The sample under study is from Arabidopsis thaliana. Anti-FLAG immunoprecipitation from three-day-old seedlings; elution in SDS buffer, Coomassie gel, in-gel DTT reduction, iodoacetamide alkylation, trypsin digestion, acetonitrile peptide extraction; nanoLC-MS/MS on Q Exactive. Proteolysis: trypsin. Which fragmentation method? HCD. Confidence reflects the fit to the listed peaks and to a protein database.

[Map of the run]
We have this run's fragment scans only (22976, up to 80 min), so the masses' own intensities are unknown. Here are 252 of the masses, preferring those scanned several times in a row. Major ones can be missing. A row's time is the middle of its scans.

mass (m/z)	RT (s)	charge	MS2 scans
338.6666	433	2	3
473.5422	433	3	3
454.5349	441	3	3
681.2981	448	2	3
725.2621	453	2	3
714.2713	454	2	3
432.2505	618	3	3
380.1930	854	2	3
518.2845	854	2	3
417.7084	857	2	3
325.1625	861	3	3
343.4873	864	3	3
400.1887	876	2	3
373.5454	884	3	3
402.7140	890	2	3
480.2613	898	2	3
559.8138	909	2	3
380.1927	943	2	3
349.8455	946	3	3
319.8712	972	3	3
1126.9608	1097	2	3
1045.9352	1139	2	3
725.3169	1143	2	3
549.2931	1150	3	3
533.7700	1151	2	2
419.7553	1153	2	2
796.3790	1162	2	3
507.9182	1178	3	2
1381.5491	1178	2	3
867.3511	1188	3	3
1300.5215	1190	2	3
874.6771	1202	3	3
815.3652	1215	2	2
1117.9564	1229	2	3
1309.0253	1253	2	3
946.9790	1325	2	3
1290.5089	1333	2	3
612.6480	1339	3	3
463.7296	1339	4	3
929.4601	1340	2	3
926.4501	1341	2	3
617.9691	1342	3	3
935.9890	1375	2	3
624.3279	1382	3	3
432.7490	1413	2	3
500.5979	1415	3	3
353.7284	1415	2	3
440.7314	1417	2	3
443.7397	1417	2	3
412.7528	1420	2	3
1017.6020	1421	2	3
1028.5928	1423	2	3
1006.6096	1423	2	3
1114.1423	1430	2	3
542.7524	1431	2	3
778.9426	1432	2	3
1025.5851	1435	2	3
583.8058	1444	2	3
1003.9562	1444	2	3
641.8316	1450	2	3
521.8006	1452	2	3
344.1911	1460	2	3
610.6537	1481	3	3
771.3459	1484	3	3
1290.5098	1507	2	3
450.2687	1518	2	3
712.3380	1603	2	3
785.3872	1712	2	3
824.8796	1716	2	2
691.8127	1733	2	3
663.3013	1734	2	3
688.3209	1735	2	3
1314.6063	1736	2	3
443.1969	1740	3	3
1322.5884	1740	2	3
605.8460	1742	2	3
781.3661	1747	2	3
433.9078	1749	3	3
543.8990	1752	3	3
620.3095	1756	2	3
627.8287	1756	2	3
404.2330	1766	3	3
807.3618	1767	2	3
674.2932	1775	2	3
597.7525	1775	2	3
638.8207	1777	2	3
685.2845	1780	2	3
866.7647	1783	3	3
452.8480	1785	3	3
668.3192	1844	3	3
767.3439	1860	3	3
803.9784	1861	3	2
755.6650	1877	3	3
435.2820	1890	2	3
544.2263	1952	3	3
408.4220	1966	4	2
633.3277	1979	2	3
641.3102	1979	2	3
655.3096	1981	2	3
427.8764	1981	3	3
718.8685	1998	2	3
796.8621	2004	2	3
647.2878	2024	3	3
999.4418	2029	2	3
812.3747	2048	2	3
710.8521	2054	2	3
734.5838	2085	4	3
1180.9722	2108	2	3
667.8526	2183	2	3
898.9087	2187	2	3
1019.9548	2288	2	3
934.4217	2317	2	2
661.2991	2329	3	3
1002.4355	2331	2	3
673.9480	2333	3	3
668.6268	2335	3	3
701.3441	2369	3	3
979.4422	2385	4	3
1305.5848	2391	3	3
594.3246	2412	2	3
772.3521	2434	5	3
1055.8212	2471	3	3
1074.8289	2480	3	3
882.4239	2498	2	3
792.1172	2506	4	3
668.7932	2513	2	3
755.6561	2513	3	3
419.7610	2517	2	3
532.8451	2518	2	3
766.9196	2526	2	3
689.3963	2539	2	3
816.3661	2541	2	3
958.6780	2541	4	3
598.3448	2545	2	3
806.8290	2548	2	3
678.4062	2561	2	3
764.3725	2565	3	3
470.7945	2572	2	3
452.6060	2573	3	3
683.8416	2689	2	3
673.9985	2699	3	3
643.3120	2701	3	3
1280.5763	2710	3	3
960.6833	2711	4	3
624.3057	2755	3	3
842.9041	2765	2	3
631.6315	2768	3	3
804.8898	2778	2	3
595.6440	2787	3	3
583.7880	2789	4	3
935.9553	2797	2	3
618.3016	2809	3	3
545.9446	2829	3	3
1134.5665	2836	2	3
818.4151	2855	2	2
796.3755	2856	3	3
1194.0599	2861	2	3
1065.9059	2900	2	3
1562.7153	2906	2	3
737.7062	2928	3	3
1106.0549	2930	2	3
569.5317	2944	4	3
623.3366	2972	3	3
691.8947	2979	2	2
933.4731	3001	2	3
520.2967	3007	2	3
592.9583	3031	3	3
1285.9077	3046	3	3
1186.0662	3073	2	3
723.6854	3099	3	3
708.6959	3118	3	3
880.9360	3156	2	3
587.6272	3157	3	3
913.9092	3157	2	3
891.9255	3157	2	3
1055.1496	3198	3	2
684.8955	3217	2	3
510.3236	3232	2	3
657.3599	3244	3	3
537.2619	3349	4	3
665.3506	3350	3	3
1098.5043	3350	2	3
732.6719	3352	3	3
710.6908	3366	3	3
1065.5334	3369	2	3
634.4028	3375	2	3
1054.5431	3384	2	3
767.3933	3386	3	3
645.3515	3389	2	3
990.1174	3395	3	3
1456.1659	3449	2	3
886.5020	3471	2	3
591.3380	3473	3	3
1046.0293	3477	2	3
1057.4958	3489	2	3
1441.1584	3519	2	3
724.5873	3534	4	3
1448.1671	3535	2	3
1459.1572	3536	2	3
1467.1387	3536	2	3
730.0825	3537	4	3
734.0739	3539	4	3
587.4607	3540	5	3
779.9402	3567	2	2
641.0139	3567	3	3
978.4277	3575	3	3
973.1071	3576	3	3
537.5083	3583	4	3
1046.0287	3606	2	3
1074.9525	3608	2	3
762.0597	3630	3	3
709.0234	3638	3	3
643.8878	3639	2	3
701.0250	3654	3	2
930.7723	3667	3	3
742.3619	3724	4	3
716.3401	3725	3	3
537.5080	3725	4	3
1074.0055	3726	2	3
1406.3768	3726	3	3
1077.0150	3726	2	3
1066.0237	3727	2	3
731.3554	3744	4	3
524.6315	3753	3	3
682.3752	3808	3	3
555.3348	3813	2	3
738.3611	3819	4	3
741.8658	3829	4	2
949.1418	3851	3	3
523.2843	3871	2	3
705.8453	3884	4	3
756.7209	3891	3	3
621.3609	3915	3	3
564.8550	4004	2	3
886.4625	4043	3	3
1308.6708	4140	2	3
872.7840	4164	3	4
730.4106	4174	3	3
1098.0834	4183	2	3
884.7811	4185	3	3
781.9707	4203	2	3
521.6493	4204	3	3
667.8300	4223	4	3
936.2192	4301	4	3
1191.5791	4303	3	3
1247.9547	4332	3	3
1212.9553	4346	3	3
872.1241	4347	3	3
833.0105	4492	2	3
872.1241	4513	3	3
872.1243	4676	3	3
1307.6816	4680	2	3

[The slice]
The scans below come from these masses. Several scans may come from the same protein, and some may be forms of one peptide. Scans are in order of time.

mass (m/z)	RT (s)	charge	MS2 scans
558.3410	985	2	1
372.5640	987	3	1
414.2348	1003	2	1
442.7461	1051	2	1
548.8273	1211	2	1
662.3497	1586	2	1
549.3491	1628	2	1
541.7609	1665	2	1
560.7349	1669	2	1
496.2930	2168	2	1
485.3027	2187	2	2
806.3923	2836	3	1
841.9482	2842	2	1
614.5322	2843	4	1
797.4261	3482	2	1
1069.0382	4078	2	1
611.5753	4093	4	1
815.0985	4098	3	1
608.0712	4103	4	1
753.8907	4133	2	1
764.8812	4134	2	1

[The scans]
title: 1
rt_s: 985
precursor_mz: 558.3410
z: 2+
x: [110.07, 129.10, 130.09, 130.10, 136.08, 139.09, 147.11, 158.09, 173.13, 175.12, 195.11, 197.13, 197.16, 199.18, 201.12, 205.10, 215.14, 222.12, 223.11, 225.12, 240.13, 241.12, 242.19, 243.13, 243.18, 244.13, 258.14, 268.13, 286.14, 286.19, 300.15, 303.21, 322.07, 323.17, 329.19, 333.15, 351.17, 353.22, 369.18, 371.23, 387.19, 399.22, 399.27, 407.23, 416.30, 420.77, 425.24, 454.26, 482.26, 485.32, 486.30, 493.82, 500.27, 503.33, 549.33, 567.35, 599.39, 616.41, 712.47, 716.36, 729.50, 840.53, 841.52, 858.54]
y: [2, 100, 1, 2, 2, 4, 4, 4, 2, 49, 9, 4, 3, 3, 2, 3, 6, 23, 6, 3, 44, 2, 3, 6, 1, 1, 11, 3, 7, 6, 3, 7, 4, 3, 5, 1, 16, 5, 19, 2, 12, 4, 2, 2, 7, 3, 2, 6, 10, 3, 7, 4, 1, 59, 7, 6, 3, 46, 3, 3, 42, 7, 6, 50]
Assignment: EKELISLKR
Estimated probability: 99%
Source protein: Large ribosomal subunit protein uL30y (RPL7B, P60040)
Peak identities: 158.09 (y1-NH3); 173.13 (int(IS-CO)); 175.12 (y1); 201.12 (int(IS)); 215.14 (int(EL-CO)); 225.12 (int(EL-H2O)); 240.13 (b2-H2O); 241.12 (b2-NH3); 242.19 (int(LK)); 243.13 (int(EL)); 258.14 (b2); 286.19 (y2-NH3); 303.21 (y2); 353.22 (int(KEL-H2O)); 369.18 (b3-H2O); 371.23 (int(KEL)); 387.19 (b3); 399.27 (y3-NH3); 416.30 (y3); 420.77 (y7-H2O^2); 482.26 (b4-H2O); 485.32 (y4-H2O); 486.30 (y4-NH3); 493.82 (y8^2); 500.27 (b4); 503.33 (y4); 549.33 (precursor-H2O^2); 599.39 (y5-NH3); 616.41 (y5); 712.47 (y6-NH3); 729.50 (y6); 840.53 (y7-H2O); 858.54 (y7)

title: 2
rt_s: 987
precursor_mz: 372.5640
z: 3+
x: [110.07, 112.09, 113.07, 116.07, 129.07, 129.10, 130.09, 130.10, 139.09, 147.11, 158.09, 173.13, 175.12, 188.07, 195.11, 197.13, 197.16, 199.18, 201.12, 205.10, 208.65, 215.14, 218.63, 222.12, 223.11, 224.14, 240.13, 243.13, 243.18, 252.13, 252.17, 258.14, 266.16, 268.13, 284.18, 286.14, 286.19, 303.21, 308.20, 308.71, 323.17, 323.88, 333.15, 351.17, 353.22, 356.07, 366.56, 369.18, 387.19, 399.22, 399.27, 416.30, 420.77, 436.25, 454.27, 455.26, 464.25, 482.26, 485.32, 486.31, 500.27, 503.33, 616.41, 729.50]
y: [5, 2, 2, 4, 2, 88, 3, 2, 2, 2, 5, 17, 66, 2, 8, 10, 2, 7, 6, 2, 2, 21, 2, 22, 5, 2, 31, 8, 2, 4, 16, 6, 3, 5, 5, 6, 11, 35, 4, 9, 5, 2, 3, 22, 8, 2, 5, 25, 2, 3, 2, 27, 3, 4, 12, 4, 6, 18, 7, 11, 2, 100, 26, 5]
Same neutral mass as scan 1, at another charge and at about the same time. Recurring here: scan 1's b3, b4, y1, y2, y3, y4, y5 and y6.
Assignment: EKELISLKR
Estimated probability: 99%
Source protein: Large ribosomal subunit protein uL30y (RPL7B, P60040)
Peak identities: 112.09 (imm(R-NH3)); 158.09 (y1-NH3); 173.13 (int(IS-CO)); 175.12 (y1); 201.12 (int(IS)); 208.65 (y3^2); 215.14 (int(EL-CO)); 240.13 (b2-H2O); 243.13 (int(EL)); 252.17 (y4^2); 258.14 (b2); 286.19 (y2-NH3); 303.21 (y2); 308.71 (y5^2); 366.56 (precursor-H2O^3); 369.18 (b3-H2O); 387.19 (b3); 399.27 (y3-NH3); 416.30 (y3); 420.77 (y7-H2O^2); 482.26 (b4-H2O); 485.32 (y4-H2O); 486.31 (y4-NH3); 500.27 (b4); 503.33 (y4); 616.41 (y5); 729.50 (y6)

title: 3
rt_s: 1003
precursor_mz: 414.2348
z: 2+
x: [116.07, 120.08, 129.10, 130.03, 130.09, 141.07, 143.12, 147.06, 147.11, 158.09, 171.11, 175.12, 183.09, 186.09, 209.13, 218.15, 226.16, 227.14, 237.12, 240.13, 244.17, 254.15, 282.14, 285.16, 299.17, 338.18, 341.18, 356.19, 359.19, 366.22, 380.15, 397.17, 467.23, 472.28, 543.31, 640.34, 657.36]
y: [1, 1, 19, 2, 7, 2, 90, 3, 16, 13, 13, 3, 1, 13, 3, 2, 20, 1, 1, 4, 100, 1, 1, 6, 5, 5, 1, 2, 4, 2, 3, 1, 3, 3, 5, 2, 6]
Assignment: GINAIDPK
Estimated probability: 99%
Source protein: Large ribosomal subunit protein uL30y (RPL7B, P60040) (or a close relative)
Peak identities: 129.10 (y1-H2O); 130.09 (y1-NH3); 143.12 (a2); 147.11 (y1); 158.09 (int(NA-CO)); 171.11 (b2); 186.09 (int(NA)); 226.16 (y2-H2O); 227.14 (y2-NH3); 244.17 (y2); 285.16 (b3); 299.17 (int(INA)); 338.18 (b4-H2O); 341.18 (y3-H2O); 356.19 (b4); 359.19 (y3); 472.28 (y4); 543.31 (y5); 640.34 (y6-NH3); 657.36 (y6)

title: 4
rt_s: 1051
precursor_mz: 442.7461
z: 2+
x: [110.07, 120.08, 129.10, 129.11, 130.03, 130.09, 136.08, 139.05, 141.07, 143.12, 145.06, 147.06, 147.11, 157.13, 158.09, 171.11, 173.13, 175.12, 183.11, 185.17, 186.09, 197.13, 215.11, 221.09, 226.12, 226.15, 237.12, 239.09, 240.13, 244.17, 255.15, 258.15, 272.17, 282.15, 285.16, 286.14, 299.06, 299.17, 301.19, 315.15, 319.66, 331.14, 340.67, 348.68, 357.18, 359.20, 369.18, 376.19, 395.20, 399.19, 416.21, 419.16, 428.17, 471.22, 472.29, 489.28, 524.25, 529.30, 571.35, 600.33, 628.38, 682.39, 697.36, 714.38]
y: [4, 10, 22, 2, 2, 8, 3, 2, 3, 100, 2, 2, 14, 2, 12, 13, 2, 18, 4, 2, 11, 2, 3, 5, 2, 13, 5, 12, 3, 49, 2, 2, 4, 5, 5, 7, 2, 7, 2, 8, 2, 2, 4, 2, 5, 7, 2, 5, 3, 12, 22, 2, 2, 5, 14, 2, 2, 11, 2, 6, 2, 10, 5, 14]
Relative to scan 3, the neutral mass is about 57.02 Da heavier. Shared peaks include that scan's b2, b3, y1 and y2. Moved by the same mass: that scan's y3 to 416.21, y4 to 529.30, y5 to 600.33, y6 to 714.38.
Assignment: GINAID[+57.0215]PK
Estimated probability: 75%
Source protein: Large ribosomal subunit protein uL30y (RPL7B, P60040) (or a close relative), if the peptide is right
Peak identities: 129.10 (y1-H2O); 130.09 (y1-NH3); 143.12 (a2); 147.11 (y1); 158.09 (int(NA-CO)); 171.11 (b2); 186.09 (int(NA)); 226.15 (y2-H2O); 244.17 (y2); 258.15 (int(ID[+57.0215]-CO)); 285.16 (b3); 286.14 (int(ID[+57.0215])); 299.17 (int(INA)); 357.18 (int(AID[+57.0215])); 399.19 (y3-NH3); 416.21 (y3); 471.22 (int(NAID[+57.0215])); 529.30 (y4); 600.33 (y5); 697.36 (y6-NH3); 714.38 (y6)

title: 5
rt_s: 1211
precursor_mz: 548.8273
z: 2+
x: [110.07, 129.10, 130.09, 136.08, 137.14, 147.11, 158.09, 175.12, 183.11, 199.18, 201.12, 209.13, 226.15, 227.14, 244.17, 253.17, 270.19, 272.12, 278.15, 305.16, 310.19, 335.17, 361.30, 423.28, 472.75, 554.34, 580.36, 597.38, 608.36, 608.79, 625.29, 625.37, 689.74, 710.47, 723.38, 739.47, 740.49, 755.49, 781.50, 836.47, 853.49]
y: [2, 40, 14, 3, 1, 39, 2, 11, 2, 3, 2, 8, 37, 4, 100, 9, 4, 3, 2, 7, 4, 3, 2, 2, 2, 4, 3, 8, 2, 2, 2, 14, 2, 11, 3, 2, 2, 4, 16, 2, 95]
Compared with scan 3, this peptide measures about 269.19 Da heavier. Shared peaks include that scan's y1 and y2. Shifted by that mass: scan 3's b3 to 554.34 (b5 here), b4 to 625.37 (b6 here).
Assignment: IRGINAIDPK
Estimated probability: 99%
Source protein: Large ribosomal subunit protein uL30y (RPL7B, P60040) (or a close relative)
Peak identities: 129.10 (y1-H2O); 130.09 (y1-NH3); 147.11 (y1); 226.15 (y2-H2O); 227.14 (y2-NH3); 244.17 (y2); 253.17 (b2-NH3); 270.19 (b2); 310.19 (b3-NH3); 554.34 (b5); 597.38 (a6); 608.36 (b6-NH3); 625.37 (b6); 853.49 (b8)

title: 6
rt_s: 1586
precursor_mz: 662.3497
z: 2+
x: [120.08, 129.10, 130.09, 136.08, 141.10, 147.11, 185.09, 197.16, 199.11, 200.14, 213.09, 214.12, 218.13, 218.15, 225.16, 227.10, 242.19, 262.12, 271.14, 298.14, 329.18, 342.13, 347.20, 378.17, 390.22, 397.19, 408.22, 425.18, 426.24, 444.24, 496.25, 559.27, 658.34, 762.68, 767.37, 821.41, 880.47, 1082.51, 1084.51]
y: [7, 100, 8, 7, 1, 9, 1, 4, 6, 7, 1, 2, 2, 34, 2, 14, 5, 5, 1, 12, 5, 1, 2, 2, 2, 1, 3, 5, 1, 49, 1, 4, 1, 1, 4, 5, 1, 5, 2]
Assignment: LKGGFYVDPEAK
Estimated probability: 99%
Source protein: Large ribosomal subunit protein uL30y (RPL7B, P60040) (or a close relative)
Peak identities: 120.08 (imm(F)); 129.10 (y1-H2O); 130.09 (y1-NH3); 136.08 (imm(Y)); 147.11 (y1); 185.09 (int(DP-CO)); 199.11 (int(PE-CO)); 200.14 (y2-H2O); 213.09 (int(DP)); 218.15 (y2); 225.16 (b2-NH3); 227.10 (int(PE)); 242.19 (b2); 262.12 (int(GGF)); 298.14 (int(PEA)); 329.18 (y3-H2O); 342.13 (int(DPE)); 347.20 (y3); 378.17 (int(YVD)); 390.22 (int(KGGF)); 425.18 (int(GGFY)); 426.24 (y4-H2O); 444.24 (y4); 559.27 (y5); 658.34 (y6); 821.41 (y7); 880.47 (b8); 1082.51 (y10)

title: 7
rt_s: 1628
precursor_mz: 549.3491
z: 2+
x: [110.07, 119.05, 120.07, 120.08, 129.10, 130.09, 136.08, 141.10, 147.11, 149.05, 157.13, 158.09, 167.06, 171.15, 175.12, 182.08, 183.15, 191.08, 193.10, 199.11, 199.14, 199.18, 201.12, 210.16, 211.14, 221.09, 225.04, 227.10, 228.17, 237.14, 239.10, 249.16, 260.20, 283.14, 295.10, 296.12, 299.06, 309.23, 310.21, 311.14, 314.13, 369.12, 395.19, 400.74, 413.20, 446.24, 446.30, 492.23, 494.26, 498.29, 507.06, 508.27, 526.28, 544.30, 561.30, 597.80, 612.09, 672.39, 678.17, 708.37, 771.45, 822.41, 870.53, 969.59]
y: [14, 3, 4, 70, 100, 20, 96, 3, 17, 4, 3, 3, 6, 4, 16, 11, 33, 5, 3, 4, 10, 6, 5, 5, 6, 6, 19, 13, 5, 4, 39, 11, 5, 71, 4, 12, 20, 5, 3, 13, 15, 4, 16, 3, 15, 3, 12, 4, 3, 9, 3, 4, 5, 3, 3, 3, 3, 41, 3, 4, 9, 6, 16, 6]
Assignment: KVVVPESVLK
Estimated probability: 99%
Source protein: Large ribosomal subunit protein uL30y (RPL7B, P60040) (or a close relative)
Peak identities: 129.10 (y1-H2O); 130.09 (y1-NH3); 147.11 (y1); 210.16 (b2-H2O); 211.14 (b2-NH3); 228.17 (b2); 260.20 (y2); 309.23 (b3-H2O); 310.21 (b3-NH3); 446.30 (y4); 672.39 (y6); 771.45 (y7); 870.53 (y8); 969.59 (y9)

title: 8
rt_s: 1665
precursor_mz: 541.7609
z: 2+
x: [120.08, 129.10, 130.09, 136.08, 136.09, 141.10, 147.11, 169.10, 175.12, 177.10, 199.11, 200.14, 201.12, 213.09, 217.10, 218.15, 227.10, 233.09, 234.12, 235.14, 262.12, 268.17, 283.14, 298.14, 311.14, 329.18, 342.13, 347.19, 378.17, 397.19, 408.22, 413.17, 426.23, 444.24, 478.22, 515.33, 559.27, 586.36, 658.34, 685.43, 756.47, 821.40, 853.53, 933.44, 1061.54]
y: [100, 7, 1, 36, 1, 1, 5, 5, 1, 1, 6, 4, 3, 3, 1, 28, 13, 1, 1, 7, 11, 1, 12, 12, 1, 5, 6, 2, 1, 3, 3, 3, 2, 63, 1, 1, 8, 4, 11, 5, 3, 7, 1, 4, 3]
Against scan 6, this peptide measures about 241.18 Da lighter. The peaks in common include that scan's y1, y2, y3, y4, y5, y6 and y7.
Assignment: GGFYVDPEAK
Estimated probability: 99%
Source protein: Large ribosomal subunit protein uL30y (RPL7B, P60040) (or a close relative)
Peak identities: 120.08 (imm(F)); 129.10 (y1-H2O); 130.09 (y1-NH3); 136.08 (imm(Y)); 147.11 (y1); 199.11 (int(PE-CO)); 200.14 (y2-H2O); 201.12 (y2-NH3); 213.09 (int(DP)); 218.15 (y2); 227.10 (int(PE)); 234.12 (a3); 262.12 (b3); 283.14 (int(FY-CO)); 298.14 (int(PEA)); 311.14 (int(FY)); 329.18 (y3-H2O); 342.13 (int(DPE)); 347.19 (y3); 378.17 (int(YVD)); 413.17 (int(DPEA)); 426.23 (y4-H2O); 444.24 (y4); 559.27 (y5); 658.34 (y6); 821.40 (y7)

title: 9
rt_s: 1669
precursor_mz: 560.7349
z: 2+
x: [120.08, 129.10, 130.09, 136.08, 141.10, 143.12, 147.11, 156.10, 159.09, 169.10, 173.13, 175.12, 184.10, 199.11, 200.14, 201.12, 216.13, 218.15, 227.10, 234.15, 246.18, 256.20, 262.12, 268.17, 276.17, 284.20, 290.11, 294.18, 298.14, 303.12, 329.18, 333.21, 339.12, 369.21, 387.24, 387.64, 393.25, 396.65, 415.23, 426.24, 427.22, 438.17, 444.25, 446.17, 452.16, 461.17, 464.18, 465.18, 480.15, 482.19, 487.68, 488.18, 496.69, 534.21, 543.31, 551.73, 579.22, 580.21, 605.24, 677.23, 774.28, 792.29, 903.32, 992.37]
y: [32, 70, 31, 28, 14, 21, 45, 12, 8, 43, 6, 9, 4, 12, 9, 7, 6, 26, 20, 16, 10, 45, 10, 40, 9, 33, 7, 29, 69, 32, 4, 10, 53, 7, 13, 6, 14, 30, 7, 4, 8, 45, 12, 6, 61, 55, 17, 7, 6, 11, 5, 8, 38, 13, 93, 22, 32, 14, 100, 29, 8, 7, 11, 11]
Compared with scan 8, this peptide measures about 37.95 Da heavier. The peaks in common include that scan's b3, y1, y2 and y4.
Assignment: GGFYVDPEAK + a calcium ion in place of two protons (+37.947 Da) (site open)
Estimated probability: 85%
Source protein: Large ribosomal subunit protein uL30y (RPL7B, P60040) (or a close relative)
Peak identities: 120.08 (imm(F)); 129.10 (y1-H2O); 130.09 (y1-NH3); 136.08 (imm(Y)); 147.11 (y1); 200.14 (y2-H2O); 201.12 (y2-NH3); 218.15 (y2); 262.12 (b3); 329.18 (y3-H2O); 426.24 (y4-H2O); 427.22 (y4-NH3); 444.25 (y4); 551.73 (precursor-H2O^2); 677.23 (b6); 774.28 (b7); 903.32 (b8)

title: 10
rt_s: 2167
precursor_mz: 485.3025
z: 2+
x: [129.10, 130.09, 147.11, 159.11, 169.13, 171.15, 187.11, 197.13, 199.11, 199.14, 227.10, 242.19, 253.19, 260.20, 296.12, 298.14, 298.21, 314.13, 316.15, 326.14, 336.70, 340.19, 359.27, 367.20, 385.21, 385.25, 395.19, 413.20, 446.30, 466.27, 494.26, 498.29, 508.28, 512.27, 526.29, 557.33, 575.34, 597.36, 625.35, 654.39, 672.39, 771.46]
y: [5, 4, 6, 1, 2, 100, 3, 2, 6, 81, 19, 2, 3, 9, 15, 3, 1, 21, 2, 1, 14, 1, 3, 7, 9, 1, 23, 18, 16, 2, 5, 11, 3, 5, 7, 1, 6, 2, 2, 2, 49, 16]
Against scan 7, the neutral mass is about 128.09 Da lighter. Shared peaks include scan 7's y1, y2, y4, y6 and y7.
Assignment: VVVPESVLK
Estimated probability: 99%
Source protein: Large ribosomal subunit protein uL30y (RPL7B, P60040) (or a close relative)
Peak identities: 129.10 (y1-H2O); 130.09 (y1-NH3); 147.11 (y1); 159.11 (int(SV-CO)); 169.13 (int(VP-CO)); 171.15 (a2); 187.11 (int(SV)); 197.13 (int(VP)); 199.11 (int(PE-CO)); 199.14 (b2); 227.10 (int(PE)); 242.19 (y2-H2O); 260.20 (y2); 296.12 (int(PES-H2O)); 298.14 (int(ESV-H2O)); 298.21 (b3); 314.13 (int(PES)); 316.15 (int(ESV)); 336.70 (y6^2); 359.27 (y3); 413.20 (int(VPES)); 446.30 (y4); 526.29 (int(PESVL)); 557.33 (y5-H2O); 575.34 (y5); 654.39 (y6-H2O); 672.39 (y6); 771.46 (y7)

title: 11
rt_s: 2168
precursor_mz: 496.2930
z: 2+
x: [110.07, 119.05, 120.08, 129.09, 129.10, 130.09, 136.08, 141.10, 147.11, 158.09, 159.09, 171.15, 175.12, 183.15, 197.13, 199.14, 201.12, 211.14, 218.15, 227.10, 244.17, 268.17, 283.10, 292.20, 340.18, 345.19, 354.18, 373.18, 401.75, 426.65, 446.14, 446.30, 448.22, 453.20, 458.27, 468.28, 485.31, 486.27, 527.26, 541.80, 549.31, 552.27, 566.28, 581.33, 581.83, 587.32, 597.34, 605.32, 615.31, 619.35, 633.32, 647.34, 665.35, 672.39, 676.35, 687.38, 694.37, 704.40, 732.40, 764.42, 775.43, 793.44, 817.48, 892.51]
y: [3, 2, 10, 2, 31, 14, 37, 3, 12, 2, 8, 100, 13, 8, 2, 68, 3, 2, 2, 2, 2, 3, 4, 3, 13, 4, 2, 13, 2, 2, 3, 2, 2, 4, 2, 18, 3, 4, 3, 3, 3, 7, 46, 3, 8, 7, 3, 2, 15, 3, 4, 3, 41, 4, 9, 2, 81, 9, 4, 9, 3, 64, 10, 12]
Relative to scan 10, the neutral mass is about 21.98 Da heavier. Recurring here: scan 10's b2, y1 and y4. Moved by the same mass: that scan's y6 to 694.37, y7 to 793.44.
Assignment: VVVPESVLK + a sodium ion in place of a proton (+21.982 Da) (site open)
Estimated probability: 90%
Source protein: Large ribosomal subunit protein uL30y (RPL7B, P60040) (or a close relative)
Peak identities: 129.10 (y1-H2O); 130.09 (y1-NH3); 147.11 (y1); 171.15 (a2); 197.13 (int(VP)); 199.14 (b2); 446.30 (y4); 605.32 (a6); 615.31 (b6-H2O); 633.32 (b6); 694.37 (y6); 704.40 (a7); 732.40 (b7); 775.43 (y7-H2O); 793.44 (y7); 892.51 (y8)

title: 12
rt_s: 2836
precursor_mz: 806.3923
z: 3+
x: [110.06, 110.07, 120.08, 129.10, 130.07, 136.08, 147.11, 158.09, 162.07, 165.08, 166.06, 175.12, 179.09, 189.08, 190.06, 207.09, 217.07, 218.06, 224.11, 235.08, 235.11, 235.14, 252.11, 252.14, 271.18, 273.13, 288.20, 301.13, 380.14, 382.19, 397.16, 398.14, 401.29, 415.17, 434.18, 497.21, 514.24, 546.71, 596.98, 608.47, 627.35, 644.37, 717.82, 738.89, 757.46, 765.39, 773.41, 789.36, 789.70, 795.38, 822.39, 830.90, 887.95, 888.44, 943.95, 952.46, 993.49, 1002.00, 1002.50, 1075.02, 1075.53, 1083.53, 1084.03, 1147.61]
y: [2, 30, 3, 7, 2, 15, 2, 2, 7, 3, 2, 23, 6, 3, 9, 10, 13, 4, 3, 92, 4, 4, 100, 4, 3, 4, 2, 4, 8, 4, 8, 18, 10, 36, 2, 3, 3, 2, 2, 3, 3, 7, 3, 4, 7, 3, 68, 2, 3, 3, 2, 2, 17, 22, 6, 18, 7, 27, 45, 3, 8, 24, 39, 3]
Assignment: NHYVEGGDAGNRENFINELIR
Estimated probability: 99%
Source protein: Large ribosomal subunit protein uL30y (RPL7B, P60040)
Peak identities: 110.07 (imm(H)); 120.08 (imm(F)); 136.08 (imm(Y)); 158.09 (y1-NH3); 175.12 (y1); 224.11 (a2); 235.08 (b2-NH3); 252.11 (b2); 271.18 (y2-NH3); 273.13 (int(HY-CO)); 288.20 (y2); 301.13 (int(HY)); 397.16 (b3-H2O); 398.14 (b3-NH3); 401.29 (y3); 415.17 (b3); 497.21 (b4-NH3); 514.24 (b4); 627.35 (y5-NH3); 644.37 (y5); 757.46 (y6); 773.41 (y13^2); 887.95 (y16^2); 943.95 (y17-NH3^2); 952.46 (y17^2); 993.49 (y18-NH3^2); 1002.00 (y18^2); 1002.50 (y18^2 M+1); 1075.02 (y19-NH3^2); 1083.53 (y19^2); 1084.03 (y19^2 M+1); 1147.61 (y9)

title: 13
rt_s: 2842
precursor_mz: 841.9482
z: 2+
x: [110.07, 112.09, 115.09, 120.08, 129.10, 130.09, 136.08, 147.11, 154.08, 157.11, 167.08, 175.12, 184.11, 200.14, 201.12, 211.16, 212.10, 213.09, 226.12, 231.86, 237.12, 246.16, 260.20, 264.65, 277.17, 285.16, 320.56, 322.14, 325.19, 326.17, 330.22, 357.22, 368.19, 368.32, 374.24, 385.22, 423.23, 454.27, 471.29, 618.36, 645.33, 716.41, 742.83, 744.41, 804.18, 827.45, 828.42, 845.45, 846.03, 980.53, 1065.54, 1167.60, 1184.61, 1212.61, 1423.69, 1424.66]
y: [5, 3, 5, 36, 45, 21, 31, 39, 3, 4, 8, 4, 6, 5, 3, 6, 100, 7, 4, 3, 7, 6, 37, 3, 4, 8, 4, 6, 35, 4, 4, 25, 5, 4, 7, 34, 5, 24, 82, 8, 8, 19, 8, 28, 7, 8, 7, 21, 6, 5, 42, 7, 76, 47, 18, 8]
Assignment: RVEPYVTYGFPNLK
Estimated probability: 99%
Source protein: Large ribosomal subunit protein uL30y (RPL7B, P60040)
Peak identities: 112.09 (imm(R-NH3)); 120.08 (imm(F)); 129.10 (y1-H2O); 130.09 (y1-NH3); 136.08 (imm(Y)); 147.11 (y1); 184.11 (int(PN-CO)); 201.12 (int(VT)); 212.10 (int(PN)); 260.20 (y2); 322.14 (int(TYG)); 325.19 (int(PNL)); 326.17 (int(VEP)); 368.19 (b3-NH3); 374.24 (y3); 385.22 (b3); 423.23 (b7^2); 454.27 (y4-NH3); 471.29 (y4); 618.36 (y5); 645.33 (b5); 716.41 (a6); 744.41 (b6); 827.45 (b7-H2O); 828.42 (b7-NH3); 845.45 (b7); 1065.54 (b9); 1184.61 (a10); 1212.61 (b10)

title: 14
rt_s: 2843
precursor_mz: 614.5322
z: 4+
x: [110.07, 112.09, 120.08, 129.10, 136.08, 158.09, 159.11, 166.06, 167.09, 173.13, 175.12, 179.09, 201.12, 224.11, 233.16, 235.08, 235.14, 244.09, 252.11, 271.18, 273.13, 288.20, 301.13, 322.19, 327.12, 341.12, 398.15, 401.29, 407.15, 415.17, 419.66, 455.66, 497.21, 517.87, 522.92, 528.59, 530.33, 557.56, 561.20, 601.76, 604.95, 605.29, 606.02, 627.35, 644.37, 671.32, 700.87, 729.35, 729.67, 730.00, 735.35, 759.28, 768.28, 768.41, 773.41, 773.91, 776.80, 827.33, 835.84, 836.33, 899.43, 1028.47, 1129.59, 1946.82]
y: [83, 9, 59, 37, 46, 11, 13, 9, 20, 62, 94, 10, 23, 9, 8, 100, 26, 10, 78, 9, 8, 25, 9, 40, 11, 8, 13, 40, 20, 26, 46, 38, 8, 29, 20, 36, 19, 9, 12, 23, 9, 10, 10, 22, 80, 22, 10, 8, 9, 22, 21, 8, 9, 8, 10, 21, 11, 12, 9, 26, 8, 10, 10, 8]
Compared with scan 12, the neutral mass is about 37.94 Da heavier. Recurring here: scan 12's b2, b3, y1, y2, y3, y5 and y13^2.
Assignment: NHYVEGGDAGNRENFINELIR, carrying a calcium ion in place of two protons (+37.947 Da) at an undetermined site
Estimated probability: 90%
Source protein: Large ribosomal subunit protein uL30y (RPL7B, P60040)
Peak identities: 110.07 (imm(H)); 112.09 (imm(R-NH3)); 120.08 (imm(F)); 136.08 (imm(Y)); 158.09 (y1-NH3); 175.12 (y1); 224.11 (a2); 235.08 (b2-NH3); 244.09 (int(EN)); 252.11 (b2); 271.18 (y2-NH3); 273.13 (int(HY-CO)); 288.20 (y2); 301.13 (int(HY)); 341.12 (b5^2); 398.15 (b7^2); 401.29 (y3); 415.17 (b3); 455.66 (b8^2); 497.21 (b4-NH3); 517.87 (b14^3); 530.33 (y4); 627.35 (y5-NH3); 644.37 (y5); 700.87 (y11-NH3^2); 735.35 (y19^3); 773.41 (y13^2); 1129.59 (y9-H2O)

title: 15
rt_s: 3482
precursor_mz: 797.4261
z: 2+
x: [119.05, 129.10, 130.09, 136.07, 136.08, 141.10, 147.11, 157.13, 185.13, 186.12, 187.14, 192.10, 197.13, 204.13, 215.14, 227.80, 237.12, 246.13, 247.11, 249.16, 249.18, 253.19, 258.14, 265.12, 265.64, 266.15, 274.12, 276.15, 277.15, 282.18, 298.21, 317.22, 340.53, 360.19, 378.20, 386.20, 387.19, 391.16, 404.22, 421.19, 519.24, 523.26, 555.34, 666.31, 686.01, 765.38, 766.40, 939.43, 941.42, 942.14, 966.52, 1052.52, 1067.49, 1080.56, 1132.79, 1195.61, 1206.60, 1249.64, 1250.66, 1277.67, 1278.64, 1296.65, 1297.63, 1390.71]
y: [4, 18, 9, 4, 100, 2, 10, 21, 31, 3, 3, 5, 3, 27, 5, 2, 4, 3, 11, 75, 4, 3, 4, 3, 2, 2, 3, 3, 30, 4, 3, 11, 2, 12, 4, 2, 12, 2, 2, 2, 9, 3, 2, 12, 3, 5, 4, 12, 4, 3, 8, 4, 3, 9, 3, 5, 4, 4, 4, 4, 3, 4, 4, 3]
Assignment: IALTDNSIVEQALGK, carrying a sodium ion in place of a proton (+21.982 Da) at an undetermined site
Estimated probability: 90%
Source protein: Large ribosomal subunit protein uL30y (RPL7B, P60040)
Peak identities: 129.10 (y1-H2O); 130.09 (y1-NH3); 147.11 (y1); 157.13 (a2); 185.13 (b2); 186.12 (y2-H2O); 204.13 (y2); 298.21 (b3); 317.22 (y3); 766.40 (y7); 966.52 (y9); 1080.56 (y10); 1195.61 (y11); 1206.60 (b11); 1278.64 (y12-H2O); 1296.65 (y12); 1390.71 (b13)

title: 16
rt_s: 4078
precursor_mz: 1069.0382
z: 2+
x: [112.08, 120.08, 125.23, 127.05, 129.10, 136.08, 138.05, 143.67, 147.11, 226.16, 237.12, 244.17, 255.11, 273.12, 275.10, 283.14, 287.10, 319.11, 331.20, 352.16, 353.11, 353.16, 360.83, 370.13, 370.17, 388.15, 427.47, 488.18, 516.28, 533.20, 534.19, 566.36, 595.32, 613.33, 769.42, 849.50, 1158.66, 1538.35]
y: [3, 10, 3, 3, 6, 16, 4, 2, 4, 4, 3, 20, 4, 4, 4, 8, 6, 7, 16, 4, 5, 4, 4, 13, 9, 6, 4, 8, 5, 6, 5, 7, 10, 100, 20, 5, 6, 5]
Assignment: no confident match

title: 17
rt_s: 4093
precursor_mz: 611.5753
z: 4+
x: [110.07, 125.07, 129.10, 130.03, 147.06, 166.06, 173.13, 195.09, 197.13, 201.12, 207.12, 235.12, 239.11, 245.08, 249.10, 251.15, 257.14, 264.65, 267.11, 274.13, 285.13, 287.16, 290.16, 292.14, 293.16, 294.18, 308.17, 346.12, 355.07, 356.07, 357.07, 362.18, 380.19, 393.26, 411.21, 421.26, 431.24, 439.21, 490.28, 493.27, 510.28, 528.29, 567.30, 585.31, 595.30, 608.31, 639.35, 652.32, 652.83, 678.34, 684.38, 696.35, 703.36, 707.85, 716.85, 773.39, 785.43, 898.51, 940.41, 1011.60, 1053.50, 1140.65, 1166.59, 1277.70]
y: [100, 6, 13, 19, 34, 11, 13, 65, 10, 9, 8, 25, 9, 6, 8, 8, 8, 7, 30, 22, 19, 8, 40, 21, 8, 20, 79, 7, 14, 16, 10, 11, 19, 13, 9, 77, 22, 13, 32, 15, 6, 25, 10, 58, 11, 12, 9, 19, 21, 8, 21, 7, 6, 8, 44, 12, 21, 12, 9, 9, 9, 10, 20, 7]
Assignment: HGIIC[+71.0371]TEDLIHEILTVGPHFK
Estimated probability: 90%
Source protein: Large ribosomal subunit protein uL30y (RPL7B, P60040)
Peak identities: 110.07 (imm(H)); 129.10 (y1-H2O); 173.13 (int(TV-CO)); 195.09 (b2); 201.12 (int(TV)); 207.12 (int(PH-CO)); 235.12 (int(PH)); 239.11 (int(HE-CO)); 245.08 (int(ED)); 249.10 (int(HE-H2O)); 251.15 (int(IH)); 257.14 (int(HF-CO)); 264.65 (y4^2); 267.11 (int(HE)); 285.13 (int(HF)); 290.16 (b3-H2O); 292.14 (int(GPH)); 293.16 (y5^2); 294.18 (y2); 308.17 (b3); 346.12 (int(TED)); 362.18 (int(IHE-H2O)); 380.19 (int(IHE)); 393.26 (a4); 421.26 (b4); 431.24 (y3); 439.21 (int(GPHF)); 493.27 (int(LIHE)); 510.28 (y4-H2O); 528.29 (y4); 567.30 (a5); 585.31 (y5); 595.30 (b5); 639.35 (y11^2); 652.32 (b11^2); 652.83 (b11^2 M+1); 678.34 (b6-H2O); 684.38 (y6); 696.35 (b6); 707.85 (b12-H2O^2); 716.85 (b12^2); 773.39 (b13^2); 785.43 (y7); 898.51 (y8); 940.41 (b8); 1011.60 (y9); 1053.50 (b9); 1140.65 (y10); 1166.59 (b10); 1277.70 (y11)

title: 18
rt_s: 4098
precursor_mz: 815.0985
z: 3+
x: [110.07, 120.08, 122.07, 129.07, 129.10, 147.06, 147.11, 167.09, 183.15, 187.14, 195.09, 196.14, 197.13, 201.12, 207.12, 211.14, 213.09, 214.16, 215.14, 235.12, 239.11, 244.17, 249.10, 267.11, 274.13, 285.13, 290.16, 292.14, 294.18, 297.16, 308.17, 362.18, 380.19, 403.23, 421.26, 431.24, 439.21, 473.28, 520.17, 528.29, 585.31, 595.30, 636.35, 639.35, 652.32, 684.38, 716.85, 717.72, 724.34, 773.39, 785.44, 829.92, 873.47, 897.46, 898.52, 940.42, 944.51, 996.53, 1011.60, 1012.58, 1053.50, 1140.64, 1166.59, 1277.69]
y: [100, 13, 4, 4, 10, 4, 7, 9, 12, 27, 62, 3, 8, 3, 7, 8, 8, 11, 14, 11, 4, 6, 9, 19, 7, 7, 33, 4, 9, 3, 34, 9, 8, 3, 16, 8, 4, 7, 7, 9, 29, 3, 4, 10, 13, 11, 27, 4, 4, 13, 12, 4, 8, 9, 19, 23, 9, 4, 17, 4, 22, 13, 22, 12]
Same neutral mass as scan 17, in a different charge state and at about the same time. Shared peaks include that scan's y5, y6, y7, y8, y9, y10, y11 and y11^2.
Assignment: HGIIC[+71.0371]TEDLIHEILTVGPHFK
Estimated probability: 90%
Source protein: Large ribosomal subunit protein uL30y (RPL7B, P60040)
Peak identities: 110.07 (imm(H)); 120.08 (imm(F)); 129.10 (y1-H2O); 147.11 (y1); 167.09 (a2); 187.14 (int(LT-CO)); 195.09 (b2); 197.13 (int(LT-H2O)); 201.12 (int(TV)); 207.12 (int(PH-CO)); 215.14 (int(LT)); 235.12 (int(PH)); 239.11 (int(HE-CO)); 249.10 (int(HE-H2O)); 267.11 (int(HE)); 285.13 (int(HF)); 290.16 (b3-H2O); 292.14 (int(GPH)); 294.18 (y2); 308.17 (b3); 362.18 (int(IHE-H2O)); 380.19 (int(IHE)); 421.26 (b4); 431.24 (y3); 439.21 (int(GPHF)); 528.29 (y4); 585.31 (y5); 595.30 (b5); 639.35 (y11^2); 652.32 (b11^2); 684.38 (y6); 716.85 (b12^2); 773.39 (b13^2); 785.44 (y7); 829.92 (b14^2); 898.52 (y8); 940.42 (b8); 1011.60 (y9); 1053.50 (b9); 1140.64 (y10); 1166.59 (b10); 1277.69 (y11)

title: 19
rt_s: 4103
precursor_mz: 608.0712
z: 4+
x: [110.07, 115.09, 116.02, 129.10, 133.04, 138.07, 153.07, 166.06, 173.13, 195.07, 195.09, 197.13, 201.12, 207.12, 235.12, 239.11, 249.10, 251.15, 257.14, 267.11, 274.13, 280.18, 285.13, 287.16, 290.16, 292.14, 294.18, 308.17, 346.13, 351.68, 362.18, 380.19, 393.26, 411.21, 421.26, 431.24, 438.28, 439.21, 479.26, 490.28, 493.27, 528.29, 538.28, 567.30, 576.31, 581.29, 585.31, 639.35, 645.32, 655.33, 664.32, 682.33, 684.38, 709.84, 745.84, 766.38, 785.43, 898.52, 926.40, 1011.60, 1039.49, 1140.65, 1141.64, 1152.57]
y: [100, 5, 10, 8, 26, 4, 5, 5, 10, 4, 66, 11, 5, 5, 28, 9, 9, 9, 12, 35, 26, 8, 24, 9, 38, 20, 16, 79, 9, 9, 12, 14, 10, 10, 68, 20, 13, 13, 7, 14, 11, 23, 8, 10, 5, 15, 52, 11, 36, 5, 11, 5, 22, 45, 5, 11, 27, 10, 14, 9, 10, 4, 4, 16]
Relative to scan 17, the neutral mass is about 14.02 Da lighter. Recurring here: that scan's y4, y5, y6, y7, y8, y9, y10 and y11^2. Moved by the same mass: that scan's b5 to 581.29, b6 to 682.33, b8 to 926.40, b9 to 1039.49, b10 to 1152.57.
Assignment: HGIIC[+57.0215]TEDLIHEILTVGPHFK
Estimated probability: 99%
Source protein: Large ribosomal subunit protein uL30y (RPL7B, P60040)
Peak identities: 110.07 (imm(H)); 129.10 (y1-H2O); 133.04 (imm(C(cam))); 173.13 (int(TV-CO)); 195.09 (b2); 201.12 (int(TV)); 207.12 (int(PH-CO)); 235.12 (int(PH)); 239.11 (int(HE-CO)); 249.10 (int(HE-H2O)); 251.15 (int(IH)); 257.14 (int(HF-CO)); 267.11 (int(HE)); 280.18 (a3); 285.13 (int(HF)); 290.16 (b3-H2O); 292.14 (int(GPH)); 294.18 (y2); 308.17 (b3); 346.13 (int(TED)); 362.18 (int(IHE-H2O)); 380.19 (int(IHE)); 393.26 (a4); 421.26 (b4); 431.24 (y3); 439.21 (int(GPHF)); 479.26 (int(DLIH)); 493.27 (int(LIHE)); 528.29 (y4); 581.29 (b5); 585.31 (y5); 639.35 (y11^2); 645.32 (b11^2); 664.32 (b6-H2O); 682.33 (b6); 684.38 (y6); 709.84 (b12^2); 766.38 (b13^2); 785.43 (y7); 898.52 (y8); 926.40 (b8); 1011.60 (y9); 1039.49 (b9); 1140.65 (y10); 1152.57 (b10)

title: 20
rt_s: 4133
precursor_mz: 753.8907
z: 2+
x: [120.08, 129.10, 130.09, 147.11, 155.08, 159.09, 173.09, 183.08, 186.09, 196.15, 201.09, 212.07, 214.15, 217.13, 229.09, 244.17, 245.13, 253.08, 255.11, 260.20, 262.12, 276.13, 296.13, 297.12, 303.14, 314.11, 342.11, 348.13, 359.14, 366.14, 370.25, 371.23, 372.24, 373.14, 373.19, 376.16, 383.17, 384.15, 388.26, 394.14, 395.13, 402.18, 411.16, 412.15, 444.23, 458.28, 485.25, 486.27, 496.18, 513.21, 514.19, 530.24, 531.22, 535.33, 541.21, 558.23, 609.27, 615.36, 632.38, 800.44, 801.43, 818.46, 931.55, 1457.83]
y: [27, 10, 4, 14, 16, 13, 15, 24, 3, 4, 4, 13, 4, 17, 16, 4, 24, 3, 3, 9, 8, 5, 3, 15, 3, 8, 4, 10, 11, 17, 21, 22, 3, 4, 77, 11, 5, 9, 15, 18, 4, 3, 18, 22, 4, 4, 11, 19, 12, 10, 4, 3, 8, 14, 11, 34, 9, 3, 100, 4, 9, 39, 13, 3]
Assignment: EANNFLWPFQLK
Estimated probability: 99%
Source protein: Large ribosomal subunit protein uL30y (RPL7B, P60040) (or a close relative)
Peak identities: 120.08 (imm(F)); 129.10 (y1-H2O); 130.09 (y1-NH3); 147.11 (y1); 159.09 (imm(W)); 173.09 (a2); 183.08 (b2-H2O); 186.09 (int(AN)); 201.09 (b2); 217.13 (int(PF-CO)); 229.09 (int(NN)); 245.13 (int(PF)); 260.20 (y2); 262.12 (int(NF)); 276.13 (int(FQ)); 297.12 (b3-H2O); 370.25 (y3-H2O); 371.23 (y3-NH3); 373.19 (int(PFQ)); 376.16 (int(NNF)); 388.26 (y3); 411.16 (b4-H2O); 412.15 (b4-NH3); 486.27 (int(PFQL)); 535.33 (y4); 558.23 (b5-H2O); 632.38 (y5); 801.43 (y6-NH3); 818.46 (y6); 931.55 (y7)

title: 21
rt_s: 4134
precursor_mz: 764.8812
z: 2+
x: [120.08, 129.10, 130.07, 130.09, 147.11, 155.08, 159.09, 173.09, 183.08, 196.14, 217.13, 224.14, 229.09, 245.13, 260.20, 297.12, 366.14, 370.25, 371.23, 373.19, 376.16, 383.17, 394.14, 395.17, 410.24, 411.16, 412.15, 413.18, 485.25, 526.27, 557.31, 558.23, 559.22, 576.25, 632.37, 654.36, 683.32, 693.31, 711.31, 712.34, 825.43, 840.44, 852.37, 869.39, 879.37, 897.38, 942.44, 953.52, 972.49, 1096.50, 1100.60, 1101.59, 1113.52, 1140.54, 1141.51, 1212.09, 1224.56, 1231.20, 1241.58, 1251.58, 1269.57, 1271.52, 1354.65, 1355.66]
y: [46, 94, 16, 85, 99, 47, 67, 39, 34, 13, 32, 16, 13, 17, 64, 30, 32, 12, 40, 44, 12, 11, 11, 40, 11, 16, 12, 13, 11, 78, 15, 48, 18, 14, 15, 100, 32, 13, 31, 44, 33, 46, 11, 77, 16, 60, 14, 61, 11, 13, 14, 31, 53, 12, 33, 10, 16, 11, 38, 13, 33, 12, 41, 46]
Assignment: no reliable match

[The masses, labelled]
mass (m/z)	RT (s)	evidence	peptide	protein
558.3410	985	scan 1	EKELISLKR	RPL7B
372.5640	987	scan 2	EKELISLKR	RPL7B
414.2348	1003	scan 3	GINAIDPK	RPL7B (or a close relative)
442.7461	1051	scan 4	GINAID[+57.0215]PK (uncertain)	RPL7B (or a close relative), if the peptide is right
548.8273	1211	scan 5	IRGINAIDPK	RPL7B (or a close relative)
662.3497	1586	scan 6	LKGGFYVDPEAK	RPL7B (or a close relative)
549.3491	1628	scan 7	KVVVPESVLK	RPL7B (or a close relative)
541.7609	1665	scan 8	GGFYVDPEAK	RPL7B (or a close relative)
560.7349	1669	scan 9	GGFYVDPEAK with a calcium ion in place of two protons (+37.947 Da) (unlocalised)	RPL7B (or a close relative)
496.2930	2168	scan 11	VVVPESVLK plus a sodium ion in place of a proton (+21.982 Da), site not determined	RPL7B (or a close relative)
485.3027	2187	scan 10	VVVPESVLK	RPL7B (or a close relative)
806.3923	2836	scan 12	NHYVEGGDAGNRENFINELIR	RPL7B
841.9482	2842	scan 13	RVEPYVTYGFPNLK	RPL7B
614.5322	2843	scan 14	NHYVEGGDAGNRENFINELIR and a calcium ion in place of two protons (+37.947 Da), position not fixed by the fragments	RPL7B
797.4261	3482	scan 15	IALTDNSIVEQALGK with a sodium ion in place of a proton (+21.982 Da); the site is not settled	RPL7B
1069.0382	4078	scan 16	unlabelled	-
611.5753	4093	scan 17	HGIIC[+71.0371]TEDLIHEILTVGPHFK	RPL7B
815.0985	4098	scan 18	HGIIC[+71.0371]TEDLIHEILTVGPHFK	RPL7B
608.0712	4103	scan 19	HGIIC[+57.0215]TEDLIHEILTVGPHFK	RPL7B
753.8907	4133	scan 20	EANNFLWPFQLK	RPL7B (or a close relative)
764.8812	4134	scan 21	unlabelled	-

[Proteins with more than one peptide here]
- Scans 1, 2, 3, 5, 6, 7, 8, 9, 10, 11, 12, 13, 14, 15, 17, 18, 19 and 20: 12 peptides of Large ribosomal subunit protein uL30y (RPL7B, P60040). These scans cover residues 5-14, 59-67, 71-82, 89-98, 129-142, 161-208 and 219-239 of its 242 residues. 7 of the peptides could also come from a close relative. Scan 4 may belong here too.